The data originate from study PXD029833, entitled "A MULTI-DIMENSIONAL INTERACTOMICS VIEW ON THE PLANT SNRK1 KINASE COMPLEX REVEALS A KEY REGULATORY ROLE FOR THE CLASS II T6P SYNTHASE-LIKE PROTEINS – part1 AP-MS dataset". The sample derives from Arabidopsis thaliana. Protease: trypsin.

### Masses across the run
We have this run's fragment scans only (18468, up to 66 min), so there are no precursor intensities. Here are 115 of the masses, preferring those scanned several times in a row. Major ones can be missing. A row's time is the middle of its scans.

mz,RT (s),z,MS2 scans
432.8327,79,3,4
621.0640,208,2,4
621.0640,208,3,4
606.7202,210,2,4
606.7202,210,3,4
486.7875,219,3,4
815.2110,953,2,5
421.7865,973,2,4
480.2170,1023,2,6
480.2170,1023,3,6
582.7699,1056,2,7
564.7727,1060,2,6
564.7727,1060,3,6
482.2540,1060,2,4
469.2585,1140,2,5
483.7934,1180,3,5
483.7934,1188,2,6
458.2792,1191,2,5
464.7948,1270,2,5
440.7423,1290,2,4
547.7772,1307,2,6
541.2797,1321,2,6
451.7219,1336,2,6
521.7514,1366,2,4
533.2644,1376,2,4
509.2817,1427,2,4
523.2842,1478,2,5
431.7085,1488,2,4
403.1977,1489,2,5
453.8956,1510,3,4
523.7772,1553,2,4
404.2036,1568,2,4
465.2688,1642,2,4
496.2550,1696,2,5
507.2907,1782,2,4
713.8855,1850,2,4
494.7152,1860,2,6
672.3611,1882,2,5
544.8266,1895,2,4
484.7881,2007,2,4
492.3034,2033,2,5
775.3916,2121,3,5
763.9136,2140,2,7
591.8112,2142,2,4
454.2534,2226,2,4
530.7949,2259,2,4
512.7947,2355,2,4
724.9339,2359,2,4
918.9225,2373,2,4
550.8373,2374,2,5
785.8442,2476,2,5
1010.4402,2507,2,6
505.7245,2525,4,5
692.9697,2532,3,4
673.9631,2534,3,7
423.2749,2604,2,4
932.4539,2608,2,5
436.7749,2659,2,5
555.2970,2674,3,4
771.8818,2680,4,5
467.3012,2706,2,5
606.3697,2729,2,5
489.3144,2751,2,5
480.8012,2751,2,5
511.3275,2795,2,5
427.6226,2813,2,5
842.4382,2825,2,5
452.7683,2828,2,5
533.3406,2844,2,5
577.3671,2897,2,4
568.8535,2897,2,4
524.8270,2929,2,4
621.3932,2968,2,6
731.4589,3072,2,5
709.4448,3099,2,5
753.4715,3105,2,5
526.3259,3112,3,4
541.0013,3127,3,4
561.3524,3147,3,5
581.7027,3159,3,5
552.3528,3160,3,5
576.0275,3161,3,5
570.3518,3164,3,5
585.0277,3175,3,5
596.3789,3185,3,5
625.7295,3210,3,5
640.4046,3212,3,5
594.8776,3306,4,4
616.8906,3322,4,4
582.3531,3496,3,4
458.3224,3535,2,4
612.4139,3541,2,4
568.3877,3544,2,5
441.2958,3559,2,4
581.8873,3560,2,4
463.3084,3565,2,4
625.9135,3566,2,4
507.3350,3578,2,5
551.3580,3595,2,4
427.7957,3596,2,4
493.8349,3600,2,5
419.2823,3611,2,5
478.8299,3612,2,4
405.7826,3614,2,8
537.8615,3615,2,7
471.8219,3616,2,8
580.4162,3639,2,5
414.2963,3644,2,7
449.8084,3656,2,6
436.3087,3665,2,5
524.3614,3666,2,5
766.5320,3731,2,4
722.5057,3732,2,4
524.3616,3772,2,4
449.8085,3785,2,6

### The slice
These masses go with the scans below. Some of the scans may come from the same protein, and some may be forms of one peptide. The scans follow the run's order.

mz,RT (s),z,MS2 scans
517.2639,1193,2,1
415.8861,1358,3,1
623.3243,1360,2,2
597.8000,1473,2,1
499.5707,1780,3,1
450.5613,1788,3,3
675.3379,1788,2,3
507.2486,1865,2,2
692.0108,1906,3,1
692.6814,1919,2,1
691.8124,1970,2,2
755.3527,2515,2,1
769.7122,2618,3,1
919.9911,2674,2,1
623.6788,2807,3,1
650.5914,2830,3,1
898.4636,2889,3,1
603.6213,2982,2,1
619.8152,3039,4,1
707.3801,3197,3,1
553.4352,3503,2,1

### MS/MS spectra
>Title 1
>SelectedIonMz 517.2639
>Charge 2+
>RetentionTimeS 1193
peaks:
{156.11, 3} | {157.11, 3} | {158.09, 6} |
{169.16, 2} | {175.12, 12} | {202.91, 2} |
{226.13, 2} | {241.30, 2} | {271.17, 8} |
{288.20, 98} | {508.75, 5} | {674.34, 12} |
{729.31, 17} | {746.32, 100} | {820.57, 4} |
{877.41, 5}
Shortlist:
* RNQMTDLR (very likely, 90%)
Source protein: Uncharacterized protein (At2g45520, A0A178VWY9)
Peak identities: 175.12 -> y1+, 288.20 -> y2+, 877.41 -> y7+, 746.32 -> b6+, 157.11 -> y1-H2O+, 158.09 -> y1-NH3+, 271.17 -> y2-NH3+, 729.31 -> b6-NH3+, 508.75 -> precursor-NH3++

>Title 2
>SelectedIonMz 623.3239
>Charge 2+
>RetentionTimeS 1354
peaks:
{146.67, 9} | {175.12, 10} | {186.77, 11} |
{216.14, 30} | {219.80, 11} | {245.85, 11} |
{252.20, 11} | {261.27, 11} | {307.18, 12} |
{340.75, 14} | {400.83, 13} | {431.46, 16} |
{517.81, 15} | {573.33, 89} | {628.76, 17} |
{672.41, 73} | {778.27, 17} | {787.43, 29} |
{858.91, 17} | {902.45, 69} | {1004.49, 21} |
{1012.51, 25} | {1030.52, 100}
Shortlist:
* SKQDDVPSTLR (near certain, 99%)
Source protein: Uncharacterized protein (At2g45520, A0A178VWY9)
Peak identities: 175.12 -> y1+, 573.33 -> y5+, 672.41 -> y6+, 787.43 -> y7+, 902.45 -> y8+, 1030.52 -> y9+, 216.14 -> b2+, 1012.51 -> y9-H2O+

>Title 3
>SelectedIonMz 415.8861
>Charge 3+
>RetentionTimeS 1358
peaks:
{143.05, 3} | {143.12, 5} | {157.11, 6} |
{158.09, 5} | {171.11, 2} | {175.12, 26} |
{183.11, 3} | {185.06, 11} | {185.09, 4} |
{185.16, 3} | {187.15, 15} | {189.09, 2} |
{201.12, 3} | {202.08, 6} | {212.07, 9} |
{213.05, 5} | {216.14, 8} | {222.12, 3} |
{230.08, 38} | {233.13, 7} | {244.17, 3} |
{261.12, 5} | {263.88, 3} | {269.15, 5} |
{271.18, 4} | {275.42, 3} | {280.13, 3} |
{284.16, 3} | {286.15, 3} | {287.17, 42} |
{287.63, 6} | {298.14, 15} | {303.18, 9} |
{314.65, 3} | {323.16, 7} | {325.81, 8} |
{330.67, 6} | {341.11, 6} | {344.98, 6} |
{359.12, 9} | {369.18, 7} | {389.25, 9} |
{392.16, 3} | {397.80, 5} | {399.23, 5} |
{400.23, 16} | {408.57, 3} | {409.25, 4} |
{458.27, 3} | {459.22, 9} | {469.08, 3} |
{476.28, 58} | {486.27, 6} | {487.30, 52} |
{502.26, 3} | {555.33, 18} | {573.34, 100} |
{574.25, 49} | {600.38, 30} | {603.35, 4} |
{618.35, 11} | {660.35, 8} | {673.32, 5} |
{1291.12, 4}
The same neutral mass as scan 2, in a different charge state and at about the same time. Recurring here: scan 2's b2+, y1+ and y5+.
Shortlist:
* SKQDDVPSTLR (near certain, 99%)
Source protein: Uncharacterized protein (At2g45520, A0A178VWY9)
Peak identities: 175.12 -> y1+, 389.25 -> y3+, 476.28 -> y4+, 573.34 -> y5+, 287.17 -> y5++, 216.14 -> b2+, 459.22 -> b4+, 574.25 -> b5+, 287.63 -> b5++, 673.32 -> b6+, 158.09 -> y1-NH3+, 271.18 -> y2-NH3+, 458.27 -> y4-H2O+, 555.33 -> y5-H2O+, 185.09 -> int PS, 189.09 -> int ST, 284.16 -> int VPS, 359.12 -> int QDD

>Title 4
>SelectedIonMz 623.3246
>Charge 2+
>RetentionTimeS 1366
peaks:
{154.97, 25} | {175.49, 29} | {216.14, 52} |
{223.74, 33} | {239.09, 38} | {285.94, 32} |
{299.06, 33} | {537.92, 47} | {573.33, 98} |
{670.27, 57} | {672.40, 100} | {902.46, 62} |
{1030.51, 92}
The same precursor as scan 2 and at about the same time. The peaks in common include scan 2's b2+, y5+, y6+, y8+ and y9+.
Shortlist:
* SKQDDVPSTLR (very likely, 90%)
Source protein: Uncharacterized protein (At2g45520, A0A178VWY9)
Peak identities: 573.33 -> y5+, 672.40 -> y6+, 902.46 -> y8+, 1030.51 -> y9+, 216.14 -> b2+

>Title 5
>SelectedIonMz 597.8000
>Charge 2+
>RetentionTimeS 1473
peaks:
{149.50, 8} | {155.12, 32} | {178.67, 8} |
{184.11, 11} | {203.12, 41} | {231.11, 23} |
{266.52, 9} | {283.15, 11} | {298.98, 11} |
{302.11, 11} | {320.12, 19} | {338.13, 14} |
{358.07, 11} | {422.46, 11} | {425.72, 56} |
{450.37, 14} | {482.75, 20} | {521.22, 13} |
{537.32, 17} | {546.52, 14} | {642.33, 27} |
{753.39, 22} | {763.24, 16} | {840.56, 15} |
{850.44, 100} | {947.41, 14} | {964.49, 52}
Shortlist:
* VMNPTDAYRK (very likely, 90%)
Source protein: Protein EARLY FLOWERING 5 (ELF5, Q9LV14)
Peak identities: 537.32 -> y4+, 753.39 -> y6+, 850.44 -> y7+, 425.72 -> y7++, 964.49 -> y8+, 482.75 -> y8++, 231.11 -> b2+, 203.12 -> a2+

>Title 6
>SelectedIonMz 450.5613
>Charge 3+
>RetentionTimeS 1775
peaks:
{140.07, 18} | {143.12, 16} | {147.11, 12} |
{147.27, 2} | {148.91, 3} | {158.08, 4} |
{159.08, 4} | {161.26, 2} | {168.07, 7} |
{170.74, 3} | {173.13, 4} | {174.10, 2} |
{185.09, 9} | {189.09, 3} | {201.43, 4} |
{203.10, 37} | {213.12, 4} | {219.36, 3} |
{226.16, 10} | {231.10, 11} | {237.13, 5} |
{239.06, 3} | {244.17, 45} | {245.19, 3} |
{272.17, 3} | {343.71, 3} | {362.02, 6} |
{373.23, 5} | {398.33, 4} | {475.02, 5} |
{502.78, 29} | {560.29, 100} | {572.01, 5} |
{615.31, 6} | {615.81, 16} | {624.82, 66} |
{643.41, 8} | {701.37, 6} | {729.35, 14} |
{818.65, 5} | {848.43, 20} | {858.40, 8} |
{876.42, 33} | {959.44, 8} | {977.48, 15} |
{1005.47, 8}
Shortlist:
* TEDTLRENFPK (near certain, 99%)
Source protein: Uncharacterized protein (At2g45520, A0A178VWY9)
Peak identities: 147.11 -> y1+, 244.17 -> y2+, 502.78 -> y8++, 560.29 -> y9++, 624.82 -> y10++, 231.10 -> b2+, 959.44 -> b8+, 226.16 -> y2-H2O+, 615.81 -> y10-H2O++, 203.10 -> a2+

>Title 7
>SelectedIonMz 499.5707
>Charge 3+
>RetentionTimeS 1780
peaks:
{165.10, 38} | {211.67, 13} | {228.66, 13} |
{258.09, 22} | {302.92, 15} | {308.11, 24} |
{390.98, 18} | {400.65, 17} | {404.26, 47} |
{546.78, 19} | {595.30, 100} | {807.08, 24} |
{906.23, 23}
Shortlist:
* FC(cam)PC(cam)GGSIVDTRK (very likely, 90%)
Source protein: Mutator-like transposase-like protein (Q9LRQ5)
Peak identities: 404.26 -> y3+, 546.78 -> y10++, 595.30 -> y11++, 308.11 -> b2+, 258.09 -> int C(cam)P

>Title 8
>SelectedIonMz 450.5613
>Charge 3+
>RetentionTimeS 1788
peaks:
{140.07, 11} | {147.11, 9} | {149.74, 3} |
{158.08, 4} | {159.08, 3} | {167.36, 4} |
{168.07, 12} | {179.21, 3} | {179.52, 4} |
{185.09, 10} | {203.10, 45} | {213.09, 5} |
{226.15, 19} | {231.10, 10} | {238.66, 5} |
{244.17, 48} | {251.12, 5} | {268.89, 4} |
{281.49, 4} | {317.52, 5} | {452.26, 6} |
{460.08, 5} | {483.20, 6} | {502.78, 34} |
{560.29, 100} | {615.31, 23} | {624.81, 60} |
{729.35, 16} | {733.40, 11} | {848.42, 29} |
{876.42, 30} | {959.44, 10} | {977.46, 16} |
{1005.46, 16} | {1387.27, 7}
The same precursor as scan 6 and at about the same time. Shared peaks include that scan's b2+, b8+, y1+, y2+, y8++, y9++ and y10++.
Shortlist:
* TEDTLRENFPK (near certain, 99%)
Source protein: Uncharacterized protein (At2g45520, A0A178VWY9)
Peak identities: 147.11 -> y1+, 244.17 -> y2+, 452.26 -> y7++, 502.78 -> y8++, 560.29 -> y9++, 624.81 -> y10++, 231.10 -> b2+, 959.44 -> b8+, 226.15 -> y2-H2O+, 213.09 -> b2-H2O+, 203.10 -> a2+

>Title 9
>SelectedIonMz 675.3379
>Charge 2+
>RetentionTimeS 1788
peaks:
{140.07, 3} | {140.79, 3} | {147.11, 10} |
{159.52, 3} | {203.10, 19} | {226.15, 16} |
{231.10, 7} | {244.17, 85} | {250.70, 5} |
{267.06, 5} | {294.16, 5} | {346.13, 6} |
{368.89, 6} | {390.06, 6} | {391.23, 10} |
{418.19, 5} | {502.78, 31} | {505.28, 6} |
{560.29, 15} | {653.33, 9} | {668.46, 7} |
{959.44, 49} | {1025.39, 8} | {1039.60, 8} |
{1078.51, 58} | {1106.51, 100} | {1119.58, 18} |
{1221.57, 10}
Same neutral mass as scan 6, at another charge and at about the same time. Shared peaks include that scan's b2+, b8+, y1+, y2+, y8++ and y9++.
Shortlist:
* TEDTLRENFPK (near certain, 99%)
Source protein: Uncharacterized protein (At2g45520, A0A178VWY9)
Peak identities: 147.11 -> y1+, 244.17 -> y2+, 391.23 -> y3+, 505.28 -> y4+, 502.78 -> y8++, 1119.58 -> y9+, 560.29 -> y9++, 231.10 -> b2+, 346.13 -> b3+, 959.44 -> b8+, 1106.51 -> b9+, 226.15 -> y2-H2O+, 203.10 -> a2+, 1078.51 -> a9+

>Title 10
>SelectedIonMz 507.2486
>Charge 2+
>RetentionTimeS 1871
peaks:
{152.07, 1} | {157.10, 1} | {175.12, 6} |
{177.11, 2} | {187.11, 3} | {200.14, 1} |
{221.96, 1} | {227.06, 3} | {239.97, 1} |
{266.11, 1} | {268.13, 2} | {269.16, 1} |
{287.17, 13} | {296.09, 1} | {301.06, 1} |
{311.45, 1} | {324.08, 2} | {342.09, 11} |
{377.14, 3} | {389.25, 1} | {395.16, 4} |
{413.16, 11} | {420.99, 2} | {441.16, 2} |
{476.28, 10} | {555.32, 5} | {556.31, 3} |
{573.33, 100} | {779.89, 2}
Compared with scan 3, this peptide measures about 232.15 Da lighter. Recurring here: scan 3's y1+, y3+, y4+, y5+ and y5++. Shifted by that mass: that scan's b4+ to 227.06 (b2+ here), b5+ to 342.09 (b3+ here), b6+ to 441.16 (b4+ here).
Shortlist:
* (pyro)-QDDVPSTLR (near certain, 99%)
Source protein: Uncharacterized protein (At2g45520, A0A178VWY9)
Peak identities: 175.12 -> y1+, 389.25 -> y3+, 476.28 -> y4+, 573.33 -> y5+, 287.17 -> y5++, 227.06 -> b2+, 342.09 -> b3+, 441.16 -> b4+, 555.32 -> y5-H2O+, 556.31 -> y5-NH3+, 324.08 -> b3-H2O+, 413.16 -> a4+

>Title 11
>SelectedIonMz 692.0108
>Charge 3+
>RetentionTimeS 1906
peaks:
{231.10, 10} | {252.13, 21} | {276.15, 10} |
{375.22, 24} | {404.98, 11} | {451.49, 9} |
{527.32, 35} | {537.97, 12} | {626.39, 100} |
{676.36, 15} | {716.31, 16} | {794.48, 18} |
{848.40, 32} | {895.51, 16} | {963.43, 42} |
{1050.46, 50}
Shortlist:
* KAEVVVPATESDGDDSVVEK (near certain, 99%)
Source protein: Uncharacterized protein (At2g45520, A0A178VWY9)
Peak identities: 276.15 -> y2+, 375.22 -> y3+, 676.36 -> y6+, 848.40 -> y8+, 963.43 -> y9+, 1050.46 -> y10+, 527.32 -> b5+, 626.39 -> b6+, 794.48 -> b8+, 895.51 -> b9+, 716.31 -> y14-NH3++, 231.10 -> int TE

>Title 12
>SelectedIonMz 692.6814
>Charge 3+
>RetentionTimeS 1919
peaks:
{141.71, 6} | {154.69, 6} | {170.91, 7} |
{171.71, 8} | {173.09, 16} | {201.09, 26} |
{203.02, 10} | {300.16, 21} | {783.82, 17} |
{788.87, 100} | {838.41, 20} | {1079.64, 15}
Shortlist:
* AEVVVPATESDGDDSVVEKK as its M+2 isotope (toss-up, 60%)
* something else (toss-up, 40%)
Source protein: Uncharacterized protein (At2g45520, A0A178VWY9), if the peptide is right
Peak identities: 788.87 -> y15++, 838.41 -> y16++, 201.09 -> b2+, 300.16 -> b3+, 173.09 -> a2+

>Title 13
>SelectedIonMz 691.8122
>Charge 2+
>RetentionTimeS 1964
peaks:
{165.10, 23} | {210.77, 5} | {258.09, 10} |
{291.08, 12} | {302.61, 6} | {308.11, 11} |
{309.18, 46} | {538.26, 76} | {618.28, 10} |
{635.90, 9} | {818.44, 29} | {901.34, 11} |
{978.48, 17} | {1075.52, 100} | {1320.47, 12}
Shortlist:
* FC(cam)PC(cam)GGSIVETR (very likely, 90%)
Source protein: a variant or close relative of Mutator-like transposase-like protein (Q9LRQ5)
Peak identities: 818.44 -> y8+, 1075.52 -> y10+, 538.26 -> y10++, 618.28 -> y11++, 308.11 -> b2+, 258.09 -> int C(cam)P

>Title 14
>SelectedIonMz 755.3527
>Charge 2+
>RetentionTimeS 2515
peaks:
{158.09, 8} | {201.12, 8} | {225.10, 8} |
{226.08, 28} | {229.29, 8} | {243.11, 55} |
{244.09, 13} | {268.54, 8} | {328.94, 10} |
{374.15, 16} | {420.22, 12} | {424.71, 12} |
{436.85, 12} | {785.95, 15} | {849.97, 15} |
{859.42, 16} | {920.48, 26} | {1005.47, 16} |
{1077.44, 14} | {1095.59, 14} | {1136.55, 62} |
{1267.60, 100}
Shortlist:
* NQMTDLRFENEL (very likely, 85%)
* something else (long shot, 15%)
Source protein: Uncharacterized protein (At2g45520, A0A178VWY9)
Peak identities: 920.48 -> y7+, 1136.55 -> y9+, 1267.60 -> y10+, 243.11 -> b2+, 374.15 -> b3+, 859.42 -> b7+, 225.10 -> b2-H2O+, 226.08 -> b2-NH3+, 244.09 -> int EN

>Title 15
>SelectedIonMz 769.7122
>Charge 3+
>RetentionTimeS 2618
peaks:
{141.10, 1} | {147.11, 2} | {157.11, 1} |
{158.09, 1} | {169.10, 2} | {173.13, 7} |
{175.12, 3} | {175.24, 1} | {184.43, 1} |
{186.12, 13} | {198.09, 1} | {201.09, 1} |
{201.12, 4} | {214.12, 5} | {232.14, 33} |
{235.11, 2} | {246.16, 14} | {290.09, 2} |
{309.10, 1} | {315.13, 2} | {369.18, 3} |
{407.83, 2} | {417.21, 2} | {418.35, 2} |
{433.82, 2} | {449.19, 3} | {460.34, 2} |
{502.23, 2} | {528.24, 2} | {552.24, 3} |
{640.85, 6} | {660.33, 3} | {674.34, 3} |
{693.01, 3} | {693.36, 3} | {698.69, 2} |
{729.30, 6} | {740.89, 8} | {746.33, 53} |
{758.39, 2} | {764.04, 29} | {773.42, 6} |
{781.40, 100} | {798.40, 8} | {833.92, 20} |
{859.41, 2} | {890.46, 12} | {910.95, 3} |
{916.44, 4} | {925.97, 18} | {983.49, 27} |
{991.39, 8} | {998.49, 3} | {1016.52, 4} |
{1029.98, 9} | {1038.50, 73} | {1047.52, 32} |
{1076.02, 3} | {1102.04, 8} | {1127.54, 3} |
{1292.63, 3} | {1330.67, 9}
Shortlist:
* RNQMTDLRFENELAEIDGR (near certain, 98%)
Source protein: Uncharacterized protein (At2g45520, A0A178VWY9)
Peak identities: 175.12 -> y1+, 232.14 -> y2+, 660.33 -> y6+, 773.42 -> y7+, 1292.63 -> y11+, 781.40 -> y13++, 1076.02 -> y18++, 746.33 -> b6+, 859.41 -> b7+, 1038.50 -> b17++, 157.11 -> y1-H2O+, 158.09 -> y1-NH3+, 1127.54 -> y10-H2O+, 729.30 -> b6-NH3+, 998.49 -> b8-NH3+, 1029.98 -> b17-NH3++, 764.04 -> precursor-NH3+++, 201.09 -> int AE

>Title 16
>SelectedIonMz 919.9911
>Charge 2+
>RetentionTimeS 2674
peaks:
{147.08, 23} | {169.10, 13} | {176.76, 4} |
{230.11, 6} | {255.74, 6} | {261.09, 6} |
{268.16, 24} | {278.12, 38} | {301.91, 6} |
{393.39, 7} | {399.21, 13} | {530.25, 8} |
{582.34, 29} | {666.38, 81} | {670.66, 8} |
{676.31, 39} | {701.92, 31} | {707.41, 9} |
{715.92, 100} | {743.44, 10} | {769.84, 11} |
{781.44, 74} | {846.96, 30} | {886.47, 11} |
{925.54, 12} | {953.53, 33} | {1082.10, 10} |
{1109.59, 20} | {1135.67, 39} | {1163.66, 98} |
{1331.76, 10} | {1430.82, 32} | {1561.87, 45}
Shortlist:
* KGWTARPGVPIPAVMMQ (very likely, 90%)
Source protein: Uncharacterized protein (At2g45520, A0A178VWY9)
Peak identities: 147.08 -> y1+, 278.12 -> y2+, 676.31 -> y6+, 953.53 -> b9+, 1163.66 -> b11+, 582.34 -> b11++, 1331.76 -> b13+, 666.38 -> b13++, 1430.82 -> b14+, 715.92 -> b14++, 1561.87 -> b15+, 781.44 -> b15++, 846.96 -> b16++, 261.09 -> y2-NH3+, 169.10 -> b2-NH3+, 707.41 -> b14-NH3++, 925.54 -> a9+, 1135.67 -> a11+, 268.16 -> int PAV, 399.21 -> int PAVM, 530.25 -> int PAVMM

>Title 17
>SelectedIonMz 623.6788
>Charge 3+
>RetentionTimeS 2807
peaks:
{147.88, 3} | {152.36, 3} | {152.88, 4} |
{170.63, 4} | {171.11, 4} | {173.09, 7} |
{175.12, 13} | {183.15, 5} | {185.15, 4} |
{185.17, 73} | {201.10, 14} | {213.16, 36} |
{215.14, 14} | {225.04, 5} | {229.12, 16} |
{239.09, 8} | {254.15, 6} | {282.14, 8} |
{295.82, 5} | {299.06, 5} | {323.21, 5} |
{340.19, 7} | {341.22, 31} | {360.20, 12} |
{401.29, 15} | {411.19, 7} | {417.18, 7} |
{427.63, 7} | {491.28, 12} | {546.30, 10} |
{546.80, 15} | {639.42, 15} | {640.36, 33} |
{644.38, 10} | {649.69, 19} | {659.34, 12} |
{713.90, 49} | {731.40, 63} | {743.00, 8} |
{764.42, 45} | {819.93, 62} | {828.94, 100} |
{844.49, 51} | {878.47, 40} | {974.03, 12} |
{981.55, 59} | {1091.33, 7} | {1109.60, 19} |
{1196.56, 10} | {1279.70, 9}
Shortlist:
* IVETFGLQHLSAGDLLR (near certain, 99%)
Source protein: Probable UMP-CMP kinase 2 (UMK2, Q6NMK6)
Peak identities: 175.12 -> y1+, 401.29 -> y3+, 644.38 -> y6+, 731.40 -> y7+, 844.49 -> y8+, 981.55 -> y9+, 491.28 -> y9++, 1109.60 -> y10+, 1279.70 -> y12+, 640.36 -> y12++, 713.90 -> y13++, 764.42 -> y14++, 828.94 -> y15++, 878.47 -> y16++, 213.16 -> b2+, 546.30 -> y10-H2O++, 546.80 -> y10-NH3++, 819.93 -> y15-H2O++, 185.17 -> a2+, 229.12 -> int VE

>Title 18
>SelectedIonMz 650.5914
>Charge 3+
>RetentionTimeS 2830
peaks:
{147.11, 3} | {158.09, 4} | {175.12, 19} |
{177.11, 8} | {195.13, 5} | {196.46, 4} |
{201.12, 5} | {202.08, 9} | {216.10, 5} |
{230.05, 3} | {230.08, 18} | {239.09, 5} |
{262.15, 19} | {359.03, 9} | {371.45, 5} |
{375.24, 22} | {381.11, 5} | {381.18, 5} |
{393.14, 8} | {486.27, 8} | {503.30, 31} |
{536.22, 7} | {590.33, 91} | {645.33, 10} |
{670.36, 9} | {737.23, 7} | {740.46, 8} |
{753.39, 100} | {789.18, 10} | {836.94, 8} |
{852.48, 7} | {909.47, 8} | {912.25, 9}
Shortlist: unknown

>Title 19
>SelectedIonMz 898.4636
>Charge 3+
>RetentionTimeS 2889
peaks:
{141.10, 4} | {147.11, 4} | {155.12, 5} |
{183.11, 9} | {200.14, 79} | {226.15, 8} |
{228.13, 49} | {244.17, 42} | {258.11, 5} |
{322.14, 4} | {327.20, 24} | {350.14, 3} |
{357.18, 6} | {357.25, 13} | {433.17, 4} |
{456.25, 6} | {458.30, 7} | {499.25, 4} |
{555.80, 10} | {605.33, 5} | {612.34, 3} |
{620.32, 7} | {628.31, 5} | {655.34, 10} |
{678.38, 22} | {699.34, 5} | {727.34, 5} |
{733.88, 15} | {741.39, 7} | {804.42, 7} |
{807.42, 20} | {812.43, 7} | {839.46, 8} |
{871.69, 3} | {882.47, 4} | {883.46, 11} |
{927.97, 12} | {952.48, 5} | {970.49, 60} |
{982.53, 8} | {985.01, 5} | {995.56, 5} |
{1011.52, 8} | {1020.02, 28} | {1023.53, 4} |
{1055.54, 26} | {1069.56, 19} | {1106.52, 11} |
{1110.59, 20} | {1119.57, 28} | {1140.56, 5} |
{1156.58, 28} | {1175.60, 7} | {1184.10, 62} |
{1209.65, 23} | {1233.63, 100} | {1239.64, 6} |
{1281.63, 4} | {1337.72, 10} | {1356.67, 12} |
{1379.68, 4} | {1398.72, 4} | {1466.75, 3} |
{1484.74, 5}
Shortlist:
* NIVEQAAIRDVQEASVYEGYTLPK (near certain, 99%)
Source protein: Small ribosomal subunit protein eS26y (RPS26A, P49206) (or a close relative)
Peak identities: 147.11 -> y1+, 244.17 -> y2+, 357.25 -> y3+, 458.30 -> y4+, 678.38 -> y6+, 807.42 -> y7+, 970.49 -> y8+, 1069.56 -> y9+, 1156.58 -> y10+, 1356.67 -> y12+, 1484.74 -> y13+, 927.97 -> y16++, 1020.02 -> y18++, 1055.54 -> y19++, 1119.57 -> y20++, 1184.10 -> y21++, 1233.63 -> y22++, 228.13 -> b2+, 327.20 -> b3+, 456.25 -> b4+, 655.34 -> b6+, 839.46 -> b8+, 995.56 -> b9+, 1110.59 -> b10+, 555.80 -> b10++, 1209.65 -> b11+, 605.33 -> b11++, 1337.72 -> b12+, 1466.75 -> b13+, 733.88 -> b13++, 226.15 -> y2-H2O+, 952.48 -> y8-H2O+, 1011.52 -> y18-NH3++, 200.14 -> a2+, 258.11 -> int EQ, 322.14 -> int GYT, 350.14 -> int YEG, 357.18 -> int VEQ

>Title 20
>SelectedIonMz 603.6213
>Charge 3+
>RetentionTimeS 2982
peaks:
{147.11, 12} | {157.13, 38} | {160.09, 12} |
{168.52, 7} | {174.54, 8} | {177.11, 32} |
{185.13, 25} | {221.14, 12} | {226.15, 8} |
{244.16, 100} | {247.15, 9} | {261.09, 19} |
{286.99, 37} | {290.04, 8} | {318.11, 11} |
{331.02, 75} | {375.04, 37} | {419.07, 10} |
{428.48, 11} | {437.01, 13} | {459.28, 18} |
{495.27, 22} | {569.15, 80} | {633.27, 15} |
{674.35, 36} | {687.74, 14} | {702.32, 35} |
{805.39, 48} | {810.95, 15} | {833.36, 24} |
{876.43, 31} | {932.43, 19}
Shortlist:
* AIEQMEMVAMMEGIPK as its M+1 isotope (near certain, 99%)
Source protein: Mutator-like transposase-like protein (Q9LRQ5)
Peak identities: 147.11 -> y1+, 244.16 -> y2+, 674.35 -> y6+, 805.39 -> y7+, 876.43 -> y8+, 185.13 -> b2+, 702.32 -> b6+, 833.36 -> b7+, 932.43 -> b8+, 226.15 -> y2-H2O+, 157.13 -> a2+, 261.09 -> int ME, 318.11 -> int MEG

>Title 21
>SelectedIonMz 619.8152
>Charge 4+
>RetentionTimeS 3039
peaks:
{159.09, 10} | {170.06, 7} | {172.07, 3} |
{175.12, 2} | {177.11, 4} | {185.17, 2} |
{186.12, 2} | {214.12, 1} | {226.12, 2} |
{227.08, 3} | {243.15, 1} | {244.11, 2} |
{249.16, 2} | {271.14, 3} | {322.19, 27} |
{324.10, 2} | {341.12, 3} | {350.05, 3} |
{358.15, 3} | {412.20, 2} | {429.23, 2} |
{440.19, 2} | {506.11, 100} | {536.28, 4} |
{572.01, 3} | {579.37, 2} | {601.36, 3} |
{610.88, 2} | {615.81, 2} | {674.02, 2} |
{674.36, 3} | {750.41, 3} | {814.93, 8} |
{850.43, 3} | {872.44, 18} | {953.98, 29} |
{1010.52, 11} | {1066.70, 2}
Shortlist:
* WGNVLYDEFVRPVEHVVDFR (near certain, 99%)
Source protein: RNA exonuclease 4 (At3g15080, Q8LAA0)
Peak identities: 175.12 -> y1+, 322.19 -> y2+, 536.28 -> y4+, 750.41 -> y12++, 814.93 -> y13++, 872.44 -> y14++, 953.98 -> y15++, 1010.52 -> y16++, 674.02 -> y16+++, 244.11 -> b2+, 358.15 -> b3+, 341.12 -> b3-NH3+, 440.19 -> b4-NH3+, 172.07 -> int GN, 186.12 -> int NV-CO, 214.12 -> int NV, 271.14 -> int GNV, 159.09 -> imm(W), 674.36 -> y16+++ iso1

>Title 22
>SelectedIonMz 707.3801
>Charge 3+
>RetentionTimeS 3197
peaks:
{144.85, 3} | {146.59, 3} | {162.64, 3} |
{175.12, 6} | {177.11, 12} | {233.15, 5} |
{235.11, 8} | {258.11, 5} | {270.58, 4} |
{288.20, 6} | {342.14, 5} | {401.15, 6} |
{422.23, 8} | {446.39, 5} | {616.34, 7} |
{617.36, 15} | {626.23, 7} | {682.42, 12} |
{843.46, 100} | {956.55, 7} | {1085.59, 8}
Shortlist:
* YAFALELVQELPESIELR (very likely, 90%)
Source protein: hypothetical protein (AT9943_LOCUS17127, A0A5S9XY13)
Peak identities: 175.12 -> y1+, 288.20 -> y2+, 617.36 -> y5+, 843.46 -> y7+, 422.23 -> y7++, 956.55 -> y8+, 1085.59 -> y9+, 235.11 -> b2+, 258.11 -> int QE

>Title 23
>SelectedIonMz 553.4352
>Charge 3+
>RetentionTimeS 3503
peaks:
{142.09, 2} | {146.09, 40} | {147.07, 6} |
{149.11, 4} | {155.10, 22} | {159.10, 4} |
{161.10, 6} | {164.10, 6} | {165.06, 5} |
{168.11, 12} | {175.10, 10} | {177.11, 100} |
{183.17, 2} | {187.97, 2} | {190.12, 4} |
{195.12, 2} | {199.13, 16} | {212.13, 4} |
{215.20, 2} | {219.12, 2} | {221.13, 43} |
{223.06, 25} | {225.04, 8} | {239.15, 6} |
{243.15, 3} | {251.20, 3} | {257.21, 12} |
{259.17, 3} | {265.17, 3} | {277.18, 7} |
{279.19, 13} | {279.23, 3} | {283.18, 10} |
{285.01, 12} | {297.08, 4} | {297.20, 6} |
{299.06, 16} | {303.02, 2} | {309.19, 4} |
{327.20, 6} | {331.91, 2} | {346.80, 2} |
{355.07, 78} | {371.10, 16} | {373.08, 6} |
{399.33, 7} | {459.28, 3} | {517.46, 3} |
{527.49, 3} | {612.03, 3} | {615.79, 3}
Shortlist: no peptide assigned

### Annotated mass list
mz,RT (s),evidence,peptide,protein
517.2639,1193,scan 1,RNQMTDLR,Uncharacterized protein (A0A178VWY9)
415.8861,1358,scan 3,SKQDDVPSTLR,Uncharacterized protein (A0A178VWY9)
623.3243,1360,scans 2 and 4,SKQDDVPSTLR,Uncharacterized protein (A0A178VWY9)
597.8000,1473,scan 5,VMNPTDAYRK,ELF5
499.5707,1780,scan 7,FC(cam)PC(cam)GGSIVDTRK,Mutator-like transposase-like protein (Q9LRQ5)
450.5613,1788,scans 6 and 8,TEDTLRENFPK,Uncharacterized protein (A0A178VWY9)
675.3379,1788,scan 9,TEDTLRENFPK,Uncharacterized protein (A0A178VWY9)
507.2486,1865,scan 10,(pyro)-QDDVPSTLR,Uncharacterized protein (A0A178VWY9)
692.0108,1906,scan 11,KAEVVVPATESDGDDSVVEK,Uncharacterized protein (A0A178VWY9)
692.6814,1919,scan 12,AEVVVPATESDGDDSVVEKK as its M+2 isotope (uncertain),"Uncharacterized protein (A0A178VWY9), if the peptide is right"
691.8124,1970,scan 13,FC(cam)PC(cam)GGSIVETR,a variant or close relative of Mutator-like transposase-like protein (Q9LRQ5)
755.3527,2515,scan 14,NQMTDLRFENEL,Uncharacterized protein (A0A178VWY9)
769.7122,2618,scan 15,RNQMTDLRFENELAEIDGR,Uncharacterized protein (A0A178VWY9)
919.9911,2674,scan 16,KGWTARPGVPIPAVMMQ,Uncharacterized protein (A0A178VWY9)
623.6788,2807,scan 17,IVETFGLQHLSAGDLLR,UMK2
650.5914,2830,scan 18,not assigned,-
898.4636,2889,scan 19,NIVEQAAIRDVQEASVYEGYTLPK,RPS26A (or a close relative)
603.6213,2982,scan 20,AIEQMEMVAMMEGIPK as its M+1 isotope,Mutator-like transposase-like protein (Q9LRQ5)
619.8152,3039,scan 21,WGNVLYDEFVRPVEHVVDFR,RNA exonuclease 4 (Q8LAA0)
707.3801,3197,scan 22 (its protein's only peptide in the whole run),YAFALELVQELPESIELR,hypothetical protein (A0A5S9XY13) (rests on one peptide)
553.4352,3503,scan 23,not assigned,-

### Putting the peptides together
- Scans 1, 2, 3, 4, 6, 8, 9, 10, 11, 14, 15 and 16: 8 peptides of Uncharacterized protein (At2g45520, A0A178VWY9). These scans cover residues 30-40, 66-85, 92-110, 133-143 and 189-205 of its 205 residues. Scan 12 may belong here too.
- Scans 7, 13 and 20: 3 peptides of Mutator-like transposase-like protein (Q9LRQ5) or of its close relatives.